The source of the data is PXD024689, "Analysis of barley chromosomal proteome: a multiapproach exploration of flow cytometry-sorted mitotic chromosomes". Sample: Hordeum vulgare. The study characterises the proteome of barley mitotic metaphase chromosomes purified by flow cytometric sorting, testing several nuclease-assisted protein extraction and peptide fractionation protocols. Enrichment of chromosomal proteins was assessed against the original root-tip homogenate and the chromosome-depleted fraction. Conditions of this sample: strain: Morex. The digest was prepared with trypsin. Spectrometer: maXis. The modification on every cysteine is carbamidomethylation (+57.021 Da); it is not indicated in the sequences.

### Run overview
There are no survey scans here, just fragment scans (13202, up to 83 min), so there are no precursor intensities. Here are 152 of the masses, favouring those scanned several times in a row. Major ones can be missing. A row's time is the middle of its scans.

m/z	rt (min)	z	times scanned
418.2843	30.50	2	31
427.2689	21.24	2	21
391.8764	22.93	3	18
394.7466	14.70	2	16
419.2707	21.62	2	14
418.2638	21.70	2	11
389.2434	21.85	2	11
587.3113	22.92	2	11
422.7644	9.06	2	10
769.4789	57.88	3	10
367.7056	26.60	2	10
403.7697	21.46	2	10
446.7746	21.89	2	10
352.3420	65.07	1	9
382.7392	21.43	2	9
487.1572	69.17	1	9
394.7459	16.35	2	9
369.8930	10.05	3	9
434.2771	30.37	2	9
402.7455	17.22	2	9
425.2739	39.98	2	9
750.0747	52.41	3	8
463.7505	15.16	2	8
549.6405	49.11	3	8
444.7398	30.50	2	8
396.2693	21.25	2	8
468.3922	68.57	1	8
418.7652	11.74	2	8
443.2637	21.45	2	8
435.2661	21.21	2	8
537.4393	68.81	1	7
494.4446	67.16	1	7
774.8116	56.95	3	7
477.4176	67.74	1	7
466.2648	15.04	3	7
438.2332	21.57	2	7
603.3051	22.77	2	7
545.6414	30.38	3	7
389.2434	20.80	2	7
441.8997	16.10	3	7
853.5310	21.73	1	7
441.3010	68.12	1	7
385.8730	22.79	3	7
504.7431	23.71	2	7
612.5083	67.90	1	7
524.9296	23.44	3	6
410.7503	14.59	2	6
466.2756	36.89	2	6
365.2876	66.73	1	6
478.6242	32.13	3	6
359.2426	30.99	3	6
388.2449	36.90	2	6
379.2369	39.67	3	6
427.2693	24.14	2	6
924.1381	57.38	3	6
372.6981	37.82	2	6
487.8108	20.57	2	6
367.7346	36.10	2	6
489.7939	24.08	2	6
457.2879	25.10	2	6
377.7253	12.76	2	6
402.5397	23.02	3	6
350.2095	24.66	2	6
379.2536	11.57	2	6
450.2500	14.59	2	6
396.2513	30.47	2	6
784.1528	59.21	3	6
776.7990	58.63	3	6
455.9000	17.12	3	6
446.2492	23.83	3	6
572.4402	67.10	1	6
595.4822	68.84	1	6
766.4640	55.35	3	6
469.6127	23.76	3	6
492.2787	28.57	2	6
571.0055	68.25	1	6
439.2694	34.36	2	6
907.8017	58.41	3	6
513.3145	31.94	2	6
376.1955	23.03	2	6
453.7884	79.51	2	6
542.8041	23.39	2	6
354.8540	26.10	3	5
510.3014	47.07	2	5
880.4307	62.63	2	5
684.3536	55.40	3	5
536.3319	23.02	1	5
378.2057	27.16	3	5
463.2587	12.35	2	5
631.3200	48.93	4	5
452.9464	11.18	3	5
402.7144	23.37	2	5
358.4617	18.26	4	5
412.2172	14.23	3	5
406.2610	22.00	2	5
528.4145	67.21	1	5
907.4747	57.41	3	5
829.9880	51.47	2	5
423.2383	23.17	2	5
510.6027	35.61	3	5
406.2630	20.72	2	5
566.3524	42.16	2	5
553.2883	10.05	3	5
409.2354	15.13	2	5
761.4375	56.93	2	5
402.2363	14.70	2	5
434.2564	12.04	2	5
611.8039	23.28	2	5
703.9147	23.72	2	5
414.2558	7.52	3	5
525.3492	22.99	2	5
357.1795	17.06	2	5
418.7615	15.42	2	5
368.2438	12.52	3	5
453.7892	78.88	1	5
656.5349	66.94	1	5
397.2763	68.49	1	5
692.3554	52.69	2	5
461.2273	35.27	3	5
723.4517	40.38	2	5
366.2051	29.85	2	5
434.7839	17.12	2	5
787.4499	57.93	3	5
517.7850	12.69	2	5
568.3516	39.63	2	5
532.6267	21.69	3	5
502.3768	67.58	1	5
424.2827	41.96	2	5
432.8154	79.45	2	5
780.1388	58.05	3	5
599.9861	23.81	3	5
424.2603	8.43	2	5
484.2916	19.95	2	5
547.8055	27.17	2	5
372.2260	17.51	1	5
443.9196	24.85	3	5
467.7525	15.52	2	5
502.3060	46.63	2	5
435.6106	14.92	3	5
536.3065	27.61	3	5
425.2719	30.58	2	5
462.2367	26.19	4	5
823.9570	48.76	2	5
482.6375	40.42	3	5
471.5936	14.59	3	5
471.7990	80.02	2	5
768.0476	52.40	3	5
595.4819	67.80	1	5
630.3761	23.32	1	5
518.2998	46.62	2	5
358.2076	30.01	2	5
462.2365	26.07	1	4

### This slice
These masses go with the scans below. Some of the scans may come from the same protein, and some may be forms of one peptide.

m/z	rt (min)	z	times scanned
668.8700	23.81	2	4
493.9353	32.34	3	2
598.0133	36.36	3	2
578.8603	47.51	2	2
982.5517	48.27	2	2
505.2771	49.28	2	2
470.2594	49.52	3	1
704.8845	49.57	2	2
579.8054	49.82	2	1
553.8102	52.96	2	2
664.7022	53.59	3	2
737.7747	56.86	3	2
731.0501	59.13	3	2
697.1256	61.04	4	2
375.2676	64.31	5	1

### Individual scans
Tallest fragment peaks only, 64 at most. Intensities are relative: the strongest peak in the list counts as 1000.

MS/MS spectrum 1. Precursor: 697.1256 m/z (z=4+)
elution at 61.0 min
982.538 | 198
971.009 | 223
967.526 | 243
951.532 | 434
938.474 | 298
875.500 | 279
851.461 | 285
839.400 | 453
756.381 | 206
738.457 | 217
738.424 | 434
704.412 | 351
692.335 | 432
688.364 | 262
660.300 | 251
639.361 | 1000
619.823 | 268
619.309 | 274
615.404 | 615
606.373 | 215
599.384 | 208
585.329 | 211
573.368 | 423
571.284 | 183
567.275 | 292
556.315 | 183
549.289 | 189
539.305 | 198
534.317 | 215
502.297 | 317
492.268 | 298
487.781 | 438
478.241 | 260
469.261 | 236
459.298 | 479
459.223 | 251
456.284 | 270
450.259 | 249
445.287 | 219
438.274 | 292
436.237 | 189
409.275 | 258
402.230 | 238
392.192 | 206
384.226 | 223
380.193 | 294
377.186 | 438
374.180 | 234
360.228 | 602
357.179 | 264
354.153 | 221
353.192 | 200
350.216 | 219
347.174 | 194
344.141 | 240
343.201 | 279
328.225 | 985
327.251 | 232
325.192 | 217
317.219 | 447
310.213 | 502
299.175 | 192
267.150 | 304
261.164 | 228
What each peak is:
* 317.219 = y3
* 502.297 = y5
* 639.361 = y6
* 738.424 = y7
* 875.500 = y8
* 487.781 = y9^2
* 688.364 = y13^2
* 971.009 = y18^2
* 328.225 = b3
* 456.284 = b4
* 982.538 = b8
* 310.213 = b3-18
* 438.274 = b4-18
* 539.305 = b9-18^2
* 299.175 = int. NAL
* 343.201 = int. LTQ
* 377.186 = int. TQF
* 380.193 = int. LEH
Best match: LLTQFLEHLVSEGTQDVHVHNALGK, 90%

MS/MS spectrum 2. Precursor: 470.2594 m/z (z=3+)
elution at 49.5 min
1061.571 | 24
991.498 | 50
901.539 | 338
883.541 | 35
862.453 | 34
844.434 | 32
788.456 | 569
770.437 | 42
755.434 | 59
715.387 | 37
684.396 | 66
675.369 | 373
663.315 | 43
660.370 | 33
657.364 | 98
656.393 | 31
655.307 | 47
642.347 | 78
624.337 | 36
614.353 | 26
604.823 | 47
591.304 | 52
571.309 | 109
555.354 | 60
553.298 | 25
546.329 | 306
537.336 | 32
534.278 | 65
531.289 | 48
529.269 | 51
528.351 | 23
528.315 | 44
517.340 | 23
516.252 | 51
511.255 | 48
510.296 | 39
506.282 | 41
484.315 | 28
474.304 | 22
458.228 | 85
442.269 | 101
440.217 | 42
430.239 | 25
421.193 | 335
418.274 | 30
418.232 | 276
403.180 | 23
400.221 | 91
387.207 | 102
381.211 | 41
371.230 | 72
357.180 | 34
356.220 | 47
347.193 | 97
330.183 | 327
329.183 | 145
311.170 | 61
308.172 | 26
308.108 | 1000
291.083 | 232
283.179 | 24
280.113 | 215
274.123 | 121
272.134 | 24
What each peak is:
* 347.193 = y3
* 418.232 = y4
* 546.329 = y5
* 675.369 = y6
* 788.456 = y7
* 901.539 = y8
* 1061.571 = y9
* 531.289 = y9^2
* 604.823 = y10^2
* 329.183 = y3-18
* 400.221 = y4-18
* 528.315 = y5-18
* 657.364 = y6-18
* 770.437 = y7-18
* 442.269 = y8-18^2
* 330.183 = b3-18
* 274.123 = int. CI
* 280.113 = int. FC-28
* 308.108 = int. FC
* 356.220 = int. ILE
* 371.230 = int. LEK
* 387.207 = int. CIL
* 421.193 = int. IFC
* 458.228 = int. EKAE
* 484.315 = int. ILEK
* 516.252 = int. CILE
* 534.278 = int. IFCI
Best match: SIFCILEKAEAK, 99%

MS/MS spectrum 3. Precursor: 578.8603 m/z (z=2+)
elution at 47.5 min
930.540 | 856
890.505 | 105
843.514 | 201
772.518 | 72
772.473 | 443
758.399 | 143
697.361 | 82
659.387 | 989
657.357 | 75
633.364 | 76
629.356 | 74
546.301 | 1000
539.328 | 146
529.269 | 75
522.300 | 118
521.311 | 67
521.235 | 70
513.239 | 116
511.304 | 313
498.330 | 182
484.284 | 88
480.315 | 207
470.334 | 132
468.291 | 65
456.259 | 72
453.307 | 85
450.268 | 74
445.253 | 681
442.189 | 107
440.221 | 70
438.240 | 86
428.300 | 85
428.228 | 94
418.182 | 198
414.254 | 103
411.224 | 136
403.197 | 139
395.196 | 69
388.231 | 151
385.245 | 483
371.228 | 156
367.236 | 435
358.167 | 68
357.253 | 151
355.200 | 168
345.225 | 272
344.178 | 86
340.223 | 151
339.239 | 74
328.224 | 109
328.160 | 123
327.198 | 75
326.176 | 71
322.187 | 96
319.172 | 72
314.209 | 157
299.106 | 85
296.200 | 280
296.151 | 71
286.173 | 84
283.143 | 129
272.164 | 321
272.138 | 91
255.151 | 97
What each peak is:
* 388.231 = y3
* 445.253 = y4
* 546.301 = y5
* 659.387 = y6
* 772.473 = y7
* 843.514 = y8
* 930.540 = y9
* 314.209 = b3
* 385.245 = b4
* 498.330 = b5
* 272.138 = y2-17
* 428.228 = y4-17
* 529.269 = y5-17
* 296.200 = b3-18
* 367.236 = b4-18
* 480.315 = b5-18
* 357.253 = a4
* 470.334 = a5
* 328.224 = int. LLT
* 371.228 = int. LTGV
Best match: LLSALLTGVNR, 99%

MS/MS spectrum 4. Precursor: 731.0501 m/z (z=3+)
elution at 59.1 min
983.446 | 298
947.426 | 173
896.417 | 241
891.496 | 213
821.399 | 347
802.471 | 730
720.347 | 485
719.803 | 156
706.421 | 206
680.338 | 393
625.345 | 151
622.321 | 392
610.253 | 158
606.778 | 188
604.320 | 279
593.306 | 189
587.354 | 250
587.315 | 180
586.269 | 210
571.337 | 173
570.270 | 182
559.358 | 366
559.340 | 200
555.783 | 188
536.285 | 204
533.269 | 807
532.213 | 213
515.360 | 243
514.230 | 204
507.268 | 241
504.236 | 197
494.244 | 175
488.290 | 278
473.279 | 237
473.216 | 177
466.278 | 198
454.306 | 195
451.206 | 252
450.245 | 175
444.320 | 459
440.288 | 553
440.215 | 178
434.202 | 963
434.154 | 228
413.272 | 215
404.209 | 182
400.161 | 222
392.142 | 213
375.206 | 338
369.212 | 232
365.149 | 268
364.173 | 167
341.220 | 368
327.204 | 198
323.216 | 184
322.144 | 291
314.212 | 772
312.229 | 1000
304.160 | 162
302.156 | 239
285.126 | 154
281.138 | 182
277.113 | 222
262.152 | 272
What each peak is:
* 444.320 = y4
* 706.421 = y6
* 891.496 = y8
* 312.229 = b3
* 440.288 = b4
* 587.354 = b5
* 314.212 = y3-17
* 559.358 = a5
Best match: VLVQFEDFANHNAFDLLAK, 80%

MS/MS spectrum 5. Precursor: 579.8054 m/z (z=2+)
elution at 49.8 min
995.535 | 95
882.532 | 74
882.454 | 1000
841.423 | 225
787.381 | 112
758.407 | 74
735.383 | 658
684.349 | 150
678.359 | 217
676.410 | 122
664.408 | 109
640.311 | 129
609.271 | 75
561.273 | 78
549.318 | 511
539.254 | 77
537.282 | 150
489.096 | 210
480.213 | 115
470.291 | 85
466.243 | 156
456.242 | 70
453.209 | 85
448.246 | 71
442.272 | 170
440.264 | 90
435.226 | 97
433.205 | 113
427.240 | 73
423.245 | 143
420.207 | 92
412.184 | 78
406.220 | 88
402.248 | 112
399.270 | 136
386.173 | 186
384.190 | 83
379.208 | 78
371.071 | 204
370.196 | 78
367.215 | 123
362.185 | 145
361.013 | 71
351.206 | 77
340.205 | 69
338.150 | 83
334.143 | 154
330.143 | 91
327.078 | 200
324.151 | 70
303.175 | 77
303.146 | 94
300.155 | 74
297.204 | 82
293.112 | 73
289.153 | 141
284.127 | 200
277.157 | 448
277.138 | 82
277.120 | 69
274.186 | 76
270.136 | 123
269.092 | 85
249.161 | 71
What each peak is:
* 274.186 = y2
* 402.248 = y3
* 549.318 = y4
* 678.359 = y5
* 735.383 = y6
* 882.454 = y7
* 995.535 = y8
* 277.157 = b2
* 406.220 = b3-18
* 249.161 = a2
* 334.143 = int. FGE
Best match: YLFGEFQVR, 99%

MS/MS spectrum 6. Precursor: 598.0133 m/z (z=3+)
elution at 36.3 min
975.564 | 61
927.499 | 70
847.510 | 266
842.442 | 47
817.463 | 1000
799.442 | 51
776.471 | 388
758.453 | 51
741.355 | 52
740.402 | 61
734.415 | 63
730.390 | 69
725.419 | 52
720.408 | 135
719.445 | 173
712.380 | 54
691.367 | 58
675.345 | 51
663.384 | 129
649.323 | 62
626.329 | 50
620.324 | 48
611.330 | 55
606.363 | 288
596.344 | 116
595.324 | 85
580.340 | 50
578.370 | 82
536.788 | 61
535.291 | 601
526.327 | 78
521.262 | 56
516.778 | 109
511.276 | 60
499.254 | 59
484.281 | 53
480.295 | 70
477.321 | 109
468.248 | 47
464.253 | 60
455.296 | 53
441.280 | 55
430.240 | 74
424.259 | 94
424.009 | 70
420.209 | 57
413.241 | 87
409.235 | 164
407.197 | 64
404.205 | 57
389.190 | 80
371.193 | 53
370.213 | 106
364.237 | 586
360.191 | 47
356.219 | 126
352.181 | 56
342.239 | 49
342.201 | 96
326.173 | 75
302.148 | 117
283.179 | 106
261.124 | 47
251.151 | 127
What each peak is:
* 535.291 = y5
* 663.384 = y6
* 720.408 = y7
* 817.463 = y8
* 409.235 = y8^2
* 251.151 = b2
* 364.237 = b3
* 477.321 = b4
* 606.363 = b5
* 719.445 = b6
* 776.471 = b7
* 847.510 = b8
* 424.259 = b8^2
* 975.564 = b9
* 799.442 = y8-18
* 464.253 = y9-18^2
* 758.453 = b7-18
* 578.370 = a5
* 283.179 = int. PGK
* 356.219 = int. IIE
* 370.213 = int. LGAQ
* 371.193 = int. ELGA
* 413.241 = int. IELG
Best match: LHIIELGAQPGKPGFSK, 99%

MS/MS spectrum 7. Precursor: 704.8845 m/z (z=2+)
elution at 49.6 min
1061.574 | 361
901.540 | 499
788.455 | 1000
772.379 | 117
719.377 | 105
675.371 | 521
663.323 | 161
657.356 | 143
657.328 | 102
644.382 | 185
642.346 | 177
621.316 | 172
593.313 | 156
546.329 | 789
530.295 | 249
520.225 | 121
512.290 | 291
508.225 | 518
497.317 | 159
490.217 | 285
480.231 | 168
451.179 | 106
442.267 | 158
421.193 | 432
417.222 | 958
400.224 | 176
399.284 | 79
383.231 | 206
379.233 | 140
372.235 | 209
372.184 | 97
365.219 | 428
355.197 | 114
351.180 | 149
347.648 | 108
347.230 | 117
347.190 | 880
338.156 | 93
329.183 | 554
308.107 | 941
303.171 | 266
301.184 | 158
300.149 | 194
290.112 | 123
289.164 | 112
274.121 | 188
Same neutral mass as scan 2, at another charge and at about the same time. Shared peaks include that scan's y3, y5, y6, y7, y8 and y9.
What each peak is:
* 347.190 = y3
* 546.329 = y5
* 675.371 = y6
* 788.455 = y7
* 901.540 = y8
* 1061.574 = y9
* 508.225 = b4
* 621.316 = b5
* 329.183 = y3-18
* 400.224 = y4-18
* 657.356 = y6-18
* 442.267 = y8-18^2
* 490.217 = b4-18
* 480.231 = a4
* 593.313 = a5
* 274.121 = int. CI
* 308.107 = int. FC
* 421.193 = int. IFC
Best match: SIFCILEKAEAK, 99%

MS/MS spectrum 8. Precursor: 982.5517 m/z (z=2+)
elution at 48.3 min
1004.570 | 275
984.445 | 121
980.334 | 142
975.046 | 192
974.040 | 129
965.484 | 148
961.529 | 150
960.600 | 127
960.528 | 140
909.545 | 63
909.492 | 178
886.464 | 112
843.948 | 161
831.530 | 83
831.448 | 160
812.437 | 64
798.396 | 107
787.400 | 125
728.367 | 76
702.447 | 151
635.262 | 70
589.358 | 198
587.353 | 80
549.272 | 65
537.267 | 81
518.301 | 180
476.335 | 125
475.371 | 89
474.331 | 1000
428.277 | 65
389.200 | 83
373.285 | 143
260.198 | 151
What each peak is:
* 260.198 = y2
* 373.285 = y3
* 474.331 = y4
* 589.358 = y5
* 702.447 = y6
* 960.528 = y8
* 1004.570 = b9
* 909.492 = b16^2
* 787.400 = b14-18^2
* 843.948 = b15-18^2
* 974.040 = precursor-17^2
* 961.529 = y8 isotope
Best match: HLQLAIRGDEELDTLIK, 90%

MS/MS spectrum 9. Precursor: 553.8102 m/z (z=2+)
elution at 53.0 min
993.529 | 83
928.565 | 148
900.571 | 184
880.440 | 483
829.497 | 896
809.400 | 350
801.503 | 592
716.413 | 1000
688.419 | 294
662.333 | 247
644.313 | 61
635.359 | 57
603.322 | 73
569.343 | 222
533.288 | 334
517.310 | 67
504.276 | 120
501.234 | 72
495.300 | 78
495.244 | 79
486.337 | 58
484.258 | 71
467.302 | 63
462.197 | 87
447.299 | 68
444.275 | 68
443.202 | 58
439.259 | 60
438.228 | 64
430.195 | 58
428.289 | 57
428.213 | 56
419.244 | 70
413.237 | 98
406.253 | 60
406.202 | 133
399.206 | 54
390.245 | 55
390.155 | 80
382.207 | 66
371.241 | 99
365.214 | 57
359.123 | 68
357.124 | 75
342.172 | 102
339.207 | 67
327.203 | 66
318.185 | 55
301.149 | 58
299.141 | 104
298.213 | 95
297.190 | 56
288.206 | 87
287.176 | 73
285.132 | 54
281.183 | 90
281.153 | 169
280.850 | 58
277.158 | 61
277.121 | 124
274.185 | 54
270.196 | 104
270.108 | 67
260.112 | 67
What each peak is:
* 288.206 = y2
* 419.244 = y3
* 533.288 = y4
* 662.333 = y5
* 809.400 = y6
* 880.440 = y7
* 993.529 = y8
* 298.213 = b3
* 270.196 = y2-18
* 644.313 = y5-18
* 462.197 = int. AFEN
Best match: LLAFENMLR, 99%

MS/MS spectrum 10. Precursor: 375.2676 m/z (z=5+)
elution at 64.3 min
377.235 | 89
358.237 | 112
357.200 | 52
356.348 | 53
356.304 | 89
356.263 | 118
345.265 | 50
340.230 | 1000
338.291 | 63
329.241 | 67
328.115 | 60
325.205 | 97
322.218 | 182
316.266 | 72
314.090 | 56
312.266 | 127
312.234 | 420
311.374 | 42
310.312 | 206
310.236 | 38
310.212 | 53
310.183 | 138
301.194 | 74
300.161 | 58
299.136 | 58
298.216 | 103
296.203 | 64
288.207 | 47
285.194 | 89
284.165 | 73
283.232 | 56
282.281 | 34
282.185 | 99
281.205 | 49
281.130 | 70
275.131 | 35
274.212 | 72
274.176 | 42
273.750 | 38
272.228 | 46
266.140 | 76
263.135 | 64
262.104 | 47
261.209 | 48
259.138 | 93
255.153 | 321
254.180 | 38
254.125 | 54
What each peak is: none made
Best match: unknown

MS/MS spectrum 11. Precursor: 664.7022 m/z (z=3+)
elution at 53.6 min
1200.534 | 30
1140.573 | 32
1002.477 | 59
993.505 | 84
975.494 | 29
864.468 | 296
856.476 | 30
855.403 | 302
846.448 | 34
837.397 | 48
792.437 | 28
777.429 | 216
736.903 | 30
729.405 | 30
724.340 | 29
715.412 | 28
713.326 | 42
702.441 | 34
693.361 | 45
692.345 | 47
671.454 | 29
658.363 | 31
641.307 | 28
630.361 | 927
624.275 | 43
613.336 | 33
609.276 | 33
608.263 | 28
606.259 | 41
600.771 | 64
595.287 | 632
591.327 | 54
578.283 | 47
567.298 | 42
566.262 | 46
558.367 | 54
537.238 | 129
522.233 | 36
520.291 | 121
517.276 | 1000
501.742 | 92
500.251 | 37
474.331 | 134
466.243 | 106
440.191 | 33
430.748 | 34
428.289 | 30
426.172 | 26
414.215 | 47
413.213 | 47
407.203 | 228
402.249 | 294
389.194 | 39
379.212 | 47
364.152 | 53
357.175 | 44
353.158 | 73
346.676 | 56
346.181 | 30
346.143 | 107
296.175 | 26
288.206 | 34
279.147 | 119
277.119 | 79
What each peak is:
* 474.331 = y4
* 702.441 = y6
* 736.903 = y13^2
* 279.147 = b2
* 407.203 = b3
* 520.291 = b4
* 591.327 = b5
* 389.194 = b3-18
* 693.361 = b12-18^2
* 379.212 = a3
Best match: [Formyl]-HLQLAIRGDEELDTLIK, 40%

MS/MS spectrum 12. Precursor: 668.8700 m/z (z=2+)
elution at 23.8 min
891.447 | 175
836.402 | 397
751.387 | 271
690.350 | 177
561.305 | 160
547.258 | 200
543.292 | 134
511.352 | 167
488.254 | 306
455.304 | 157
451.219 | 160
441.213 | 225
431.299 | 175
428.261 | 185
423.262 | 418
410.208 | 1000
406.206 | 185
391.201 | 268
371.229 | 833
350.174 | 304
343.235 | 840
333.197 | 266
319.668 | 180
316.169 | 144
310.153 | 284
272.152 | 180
What each peak is: none made
Best match: no reliable match

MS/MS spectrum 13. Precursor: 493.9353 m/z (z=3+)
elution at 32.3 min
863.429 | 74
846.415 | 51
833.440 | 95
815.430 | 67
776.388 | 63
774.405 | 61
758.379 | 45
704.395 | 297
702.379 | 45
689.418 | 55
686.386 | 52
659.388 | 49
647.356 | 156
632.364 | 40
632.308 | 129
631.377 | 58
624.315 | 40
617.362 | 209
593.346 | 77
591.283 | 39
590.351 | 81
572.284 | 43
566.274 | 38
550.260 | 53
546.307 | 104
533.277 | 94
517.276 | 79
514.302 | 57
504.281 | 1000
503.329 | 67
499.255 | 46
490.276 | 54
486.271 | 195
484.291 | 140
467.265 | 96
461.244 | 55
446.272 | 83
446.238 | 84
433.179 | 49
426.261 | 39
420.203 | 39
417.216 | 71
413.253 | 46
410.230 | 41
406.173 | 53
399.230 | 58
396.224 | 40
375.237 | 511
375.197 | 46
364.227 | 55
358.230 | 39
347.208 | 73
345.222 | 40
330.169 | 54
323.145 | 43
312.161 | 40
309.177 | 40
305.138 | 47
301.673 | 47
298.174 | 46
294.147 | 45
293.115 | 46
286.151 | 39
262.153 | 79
What each peak is:
* 262.153 = y2
* 375.237 = y3
* 504.281 = y4
* 617.362 = y5
* 704.395 = y6
* 833.440 = y7
* 417.216 = y7^2
* 413.253 = b4
* 484.291 = b5
* 647.356 = b6
* 776.388 = b7
* 863.429 = b8
* 486.271 = y4-18
* 686.386 = y6-18
* 815.430 = y7-18
* 396.224 = b4-17
* 467.265 = b5-17
* 758.379 = b7-18
* 846.415 = b8-17
* 293.115 = int. YE
* 330.169 = int. ESL
Best match: GKLNAYESLELSR, 99%

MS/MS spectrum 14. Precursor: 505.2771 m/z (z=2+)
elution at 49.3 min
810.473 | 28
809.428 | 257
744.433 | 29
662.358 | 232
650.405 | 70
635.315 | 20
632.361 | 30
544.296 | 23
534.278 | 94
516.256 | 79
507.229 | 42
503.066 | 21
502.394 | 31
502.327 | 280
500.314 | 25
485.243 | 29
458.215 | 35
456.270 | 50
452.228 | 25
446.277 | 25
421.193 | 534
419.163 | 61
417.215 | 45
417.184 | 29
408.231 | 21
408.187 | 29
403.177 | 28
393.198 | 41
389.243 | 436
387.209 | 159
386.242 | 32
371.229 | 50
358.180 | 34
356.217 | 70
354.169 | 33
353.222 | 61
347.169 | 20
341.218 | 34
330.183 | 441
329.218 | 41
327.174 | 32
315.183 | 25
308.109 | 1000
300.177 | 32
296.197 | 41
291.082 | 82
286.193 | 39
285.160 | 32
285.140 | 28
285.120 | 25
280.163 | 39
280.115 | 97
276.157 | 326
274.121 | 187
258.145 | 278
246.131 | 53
Against scan 7, this peptide measures about 399.21 Da lighter. Moved by the same mass: scan 7's y6 to 276.157 (y2 here), y7 to 389.243 (y3 here), y8 to 502.327 (y4 here), y9 to 662.358 (y5 here).
What each peak is:
* 276.157 = y2
* 389.243 = y3
* 502.327 = y4
* 662.358 = y5
* 809.428 = y6
* 258.145 = y2-18
* 371.229 = y3-18
* 330.183 = b3-18
* 356.217 = int. ILE
* 387.209 = int. CIL
* 421.193 = int. IFC
* 516.256 = int. CILE
* 534.278 = int. IFCI
Best match: SIFCILEK, 99%

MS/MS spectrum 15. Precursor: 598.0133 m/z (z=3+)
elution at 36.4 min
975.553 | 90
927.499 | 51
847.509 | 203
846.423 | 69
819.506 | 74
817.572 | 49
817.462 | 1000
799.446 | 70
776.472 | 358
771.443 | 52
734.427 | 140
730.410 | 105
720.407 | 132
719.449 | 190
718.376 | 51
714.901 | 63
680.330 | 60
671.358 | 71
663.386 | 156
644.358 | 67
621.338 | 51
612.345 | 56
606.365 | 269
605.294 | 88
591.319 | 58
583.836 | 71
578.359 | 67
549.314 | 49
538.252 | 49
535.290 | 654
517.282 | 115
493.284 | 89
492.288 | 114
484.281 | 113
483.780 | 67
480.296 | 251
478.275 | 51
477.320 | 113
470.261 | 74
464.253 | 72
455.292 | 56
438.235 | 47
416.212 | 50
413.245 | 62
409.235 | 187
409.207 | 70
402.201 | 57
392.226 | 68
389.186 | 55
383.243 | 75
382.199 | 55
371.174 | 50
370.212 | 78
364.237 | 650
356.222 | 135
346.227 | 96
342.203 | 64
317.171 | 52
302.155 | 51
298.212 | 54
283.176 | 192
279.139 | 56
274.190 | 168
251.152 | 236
The same precursor as scan 6 and at about the same time. Recurring here: that scan's b6, b7, b8, y5, y6, y7, y8 and y8^2.
What each peak is:
* 438.235 = y4
* 535.290 = y5
* 663.386 = y6
* 720.407 = y7
* 817.462 = y8
* 409.235 = y8^2
* 714.901 = y14^2
* 771.443 = y15^2
* 251.152 = b2
* 364.237 = b3
* 477.320 = b4
* 606.365 = b5
* 719.449 = b6
* 776.472 = b7
* 847.509 = b8
* 517.282 = y5-18
* 799.446 = y8-18
* 346.227 = b3-18
* 283.176 = int. PGK
* 356.222 = int. IIE
* 370.212 = int. LGAQ
* 389.186 = int. PGFS
* 413.245 = int. IELG
Best match: LHIIELGAQPGKPGFSK, 99%

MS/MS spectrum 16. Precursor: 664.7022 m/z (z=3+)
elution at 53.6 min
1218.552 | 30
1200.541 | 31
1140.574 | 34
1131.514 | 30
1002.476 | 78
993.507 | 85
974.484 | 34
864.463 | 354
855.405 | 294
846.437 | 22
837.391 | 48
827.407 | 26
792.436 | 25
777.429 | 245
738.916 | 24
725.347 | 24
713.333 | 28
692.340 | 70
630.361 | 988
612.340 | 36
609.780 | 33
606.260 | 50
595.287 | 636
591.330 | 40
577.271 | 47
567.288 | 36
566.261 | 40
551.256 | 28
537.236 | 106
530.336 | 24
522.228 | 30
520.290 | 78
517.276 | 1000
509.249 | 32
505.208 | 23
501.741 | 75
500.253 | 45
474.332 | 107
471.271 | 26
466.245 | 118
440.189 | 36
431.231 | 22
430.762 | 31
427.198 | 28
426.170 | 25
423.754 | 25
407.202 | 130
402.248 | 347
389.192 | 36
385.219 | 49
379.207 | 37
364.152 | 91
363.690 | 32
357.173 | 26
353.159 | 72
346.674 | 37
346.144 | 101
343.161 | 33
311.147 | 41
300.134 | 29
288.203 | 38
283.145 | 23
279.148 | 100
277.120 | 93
What each peak is:
* 474.332 = y4
* 279.148 = b2
* 407.202 = b3
* 520.290 = b4
* 591.330 = b5
* 430.762 = b7^2
* 389.192 = b3-18
* 379.207 = a3
Best match: [Formyl]-HLQLAIRGDEELDTLIK, 35%

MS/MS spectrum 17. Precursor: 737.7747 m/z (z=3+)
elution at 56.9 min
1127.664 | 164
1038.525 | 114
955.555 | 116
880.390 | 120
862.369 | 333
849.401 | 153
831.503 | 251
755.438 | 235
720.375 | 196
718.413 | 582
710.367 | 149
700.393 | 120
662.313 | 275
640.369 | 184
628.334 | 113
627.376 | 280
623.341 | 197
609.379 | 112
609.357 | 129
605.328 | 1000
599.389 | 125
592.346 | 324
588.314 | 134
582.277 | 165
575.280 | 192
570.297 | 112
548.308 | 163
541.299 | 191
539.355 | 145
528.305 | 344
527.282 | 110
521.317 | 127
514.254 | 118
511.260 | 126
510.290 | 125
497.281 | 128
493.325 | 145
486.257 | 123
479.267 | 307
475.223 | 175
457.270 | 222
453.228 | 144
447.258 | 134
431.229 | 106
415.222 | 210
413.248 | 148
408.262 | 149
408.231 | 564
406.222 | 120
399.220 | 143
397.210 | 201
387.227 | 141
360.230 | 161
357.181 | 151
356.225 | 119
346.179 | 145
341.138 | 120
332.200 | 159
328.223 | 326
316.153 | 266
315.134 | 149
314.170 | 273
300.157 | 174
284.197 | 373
What each peak is:
* 360.230 = y4
* 447.258 = y5
* 548.308 = y6
* 605.328 = y7
* 718.413 = y8
* 831.503 = y9
* 328.223 = b3
* 457.270 = b4
* 528.305 = b5
* 627.376 = b6
* 755.438 = b7
* 955.555 = b9
* 588.314 = y7-17
* 700.393 = y8-18
* 510.290 = b5-18
* 609.357 = b6-18
* 284.197 = int. LIG
* 300.157 = int. EAV
Best match: TLLEAVQSIKPTVLIGTSGVGK, 99%

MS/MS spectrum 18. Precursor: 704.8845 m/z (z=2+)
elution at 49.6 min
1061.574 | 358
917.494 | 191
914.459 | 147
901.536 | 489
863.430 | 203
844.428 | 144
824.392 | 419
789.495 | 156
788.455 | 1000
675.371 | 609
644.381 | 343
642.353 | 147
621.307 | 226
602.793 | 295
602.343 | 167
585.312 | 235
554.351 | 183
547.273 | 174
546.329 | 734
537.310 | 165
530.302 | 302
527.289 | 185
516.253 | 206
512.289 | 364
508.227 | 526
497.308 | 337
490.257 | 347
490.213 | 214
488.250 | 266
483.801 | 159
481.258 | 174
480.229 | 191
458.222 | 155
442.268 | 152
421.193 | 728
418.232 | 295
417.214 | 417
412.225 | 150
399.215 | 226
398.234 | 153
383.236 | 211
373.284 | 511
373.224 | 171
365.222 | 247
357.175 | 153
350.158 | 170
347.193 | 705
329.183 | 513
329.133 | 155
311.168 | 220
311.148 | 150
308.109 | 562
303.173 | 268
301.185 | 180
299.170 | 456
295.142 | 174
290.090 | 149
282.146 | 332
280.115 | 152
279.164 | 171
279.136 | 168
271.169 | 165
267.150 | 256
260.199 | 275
The same precursor as scan 7 and at about the same time. Shared peaks include that scan's b4, b5, y3, y5, y6, y7, y8 and y9.
What each peak is:
* 347.193 = y3
* 418.232 = y4
* 546.329 = y5
* 675.371 = y6
* 788.455 = y7
* 901.536 = y8
* 1061.574 = y9
* 508.227 = b4
* 621.307 = b5
* 863.430 = b7
* 329.183 = y3-18
* 442.268 = y8-18^2
* 490.213 = b4-18
* 480.229 = a4
* 421.193 = int. IFC
* 516.253 = int. CILE
Best match: SIFCILEKAEAK, 99%

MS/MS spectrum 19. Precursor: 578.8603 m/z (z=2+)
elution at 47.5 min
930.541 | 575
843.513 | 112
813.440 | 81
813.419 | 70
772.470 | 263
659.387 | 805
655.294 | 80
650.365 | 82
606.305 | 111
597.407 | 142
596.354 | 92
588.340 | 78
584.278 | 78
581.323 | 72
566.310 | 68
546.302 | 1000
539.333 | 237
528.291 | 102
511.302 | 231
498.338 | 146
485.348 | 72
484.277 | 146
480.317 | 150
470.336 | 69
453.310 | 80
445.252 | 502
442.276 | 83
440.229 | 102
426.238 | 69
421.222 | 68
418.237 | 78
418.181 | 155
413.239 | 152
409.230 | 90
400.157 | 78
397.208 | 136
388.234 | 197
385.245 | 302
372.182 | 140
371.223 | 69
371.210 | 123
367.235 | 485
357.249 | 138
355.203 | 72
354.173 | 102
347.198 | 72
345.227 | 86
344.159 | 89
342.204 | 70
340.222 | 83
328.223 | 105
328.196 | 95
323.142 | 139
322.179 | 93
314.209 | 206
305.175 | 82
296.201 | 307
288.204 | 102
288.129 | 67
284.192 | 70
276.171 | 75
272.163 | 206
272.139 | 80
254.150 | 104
The same precursor as scan 3 and at about the same time. Recurring here: scan 3's b5, y3, y4, y5, y6, y7, y8 and y9.
What each peak is:
* 388.234 = y3
* 445.252 = y4
* 546.302 = y5
* 659.387 = y6
* 772.470 = y7
* 843.513 = y8
* 930.541 = y9
* 314.209 = b3
* 385.245 = b4
* 498.338 = b5
* 272.139 = y2-17
* 371.210 = y3-17
* 528.291 = y5-18
* 296.201 = b3-18
* 367.235 = b4-18
* 480.317 = b5-18
* 357.249 = a4
* 470.336 = a5
* 254.150 = int. LSA-18
* 272.163 = int. LSA
* 328.223 = int. LLT
Best match: LLSALLTGVNR, 99%

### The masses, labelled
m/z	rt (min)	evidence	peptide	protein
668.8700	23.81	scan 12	unknown	-
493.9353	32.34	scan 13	GKLNAYESLELSR	Clathrin heavy chain (A0A8I6XZV6)
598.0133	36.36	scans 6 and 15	LHIIELGAQPGKPGFSK	Clathrin heavy chain (A0A8I6XZV6)
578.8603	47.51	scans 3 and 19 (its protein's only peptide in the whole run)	LLSALLTGVNR	CCAAT-binding factor domain-containing protein (A0A8I6YUR3) (rests on one peptide)
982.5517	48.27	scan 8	HLQLAIRGDEELDTLIK	Histone H2A (F2CXB8)
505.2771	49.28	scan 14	SIFCILEK	Co-chaperone protein p23 (A0A8I6ZAL1)
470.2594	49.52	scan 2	SIFCILEKAEAK	Co-chaperone protein p23 (A0A8I6ZAL1)
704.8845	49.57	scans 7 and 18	SIFCILEKAEAK	Co-chaperone protein p23 (A0A8I6ZAL1)
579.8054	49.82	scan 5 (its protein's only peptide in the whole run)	YLFGEFQVR	Xyloglucan endotransglucosylase/hydrolase (F2D903) (rests on one peptide)
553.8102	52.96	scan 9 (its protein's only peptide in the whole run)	LLAFENMLR	alpha,alpha-trehalose-phosphate synthase (UDP-forming) (F2DGV1) (rests on one peptide)
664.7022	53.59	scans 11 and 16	[Formyl]-HLQLAIRGDEELDTLIK (only a guess)	Histone H2A (F2CXB8), if the peptide is right
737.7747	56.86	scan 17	TLLEAVQSIKPTVLIGTSGVGK	Malic enzyme (A0A287F096)
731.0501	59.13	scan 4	VLVQFEDFANHNAFDLLAK (uncertain)	Malic enzyme (A0A287F096), if the peptide is right
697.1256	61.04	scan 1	LLTQFLEHLVSEGTQDVHVHNALGK	Clathrin heavy chain (A0A8I6XZV6)
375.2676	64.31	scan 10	unknown	-

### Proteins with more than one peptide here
- Scans 1, 6, 13 and 15: 3 peptides of Clathrin heavy chain (LOC123452830, A0A8I6XZV6). These scans cover residues 309-325, 505-517 and 938-962 of its 1776 residues.
- Scans 2, 7, 14 and 18: 2 peptides of Co-chaperone protein p23 (LOC123407183, A0A8I6ZAL1). These scans cover residues 139-150 of its 289 residues.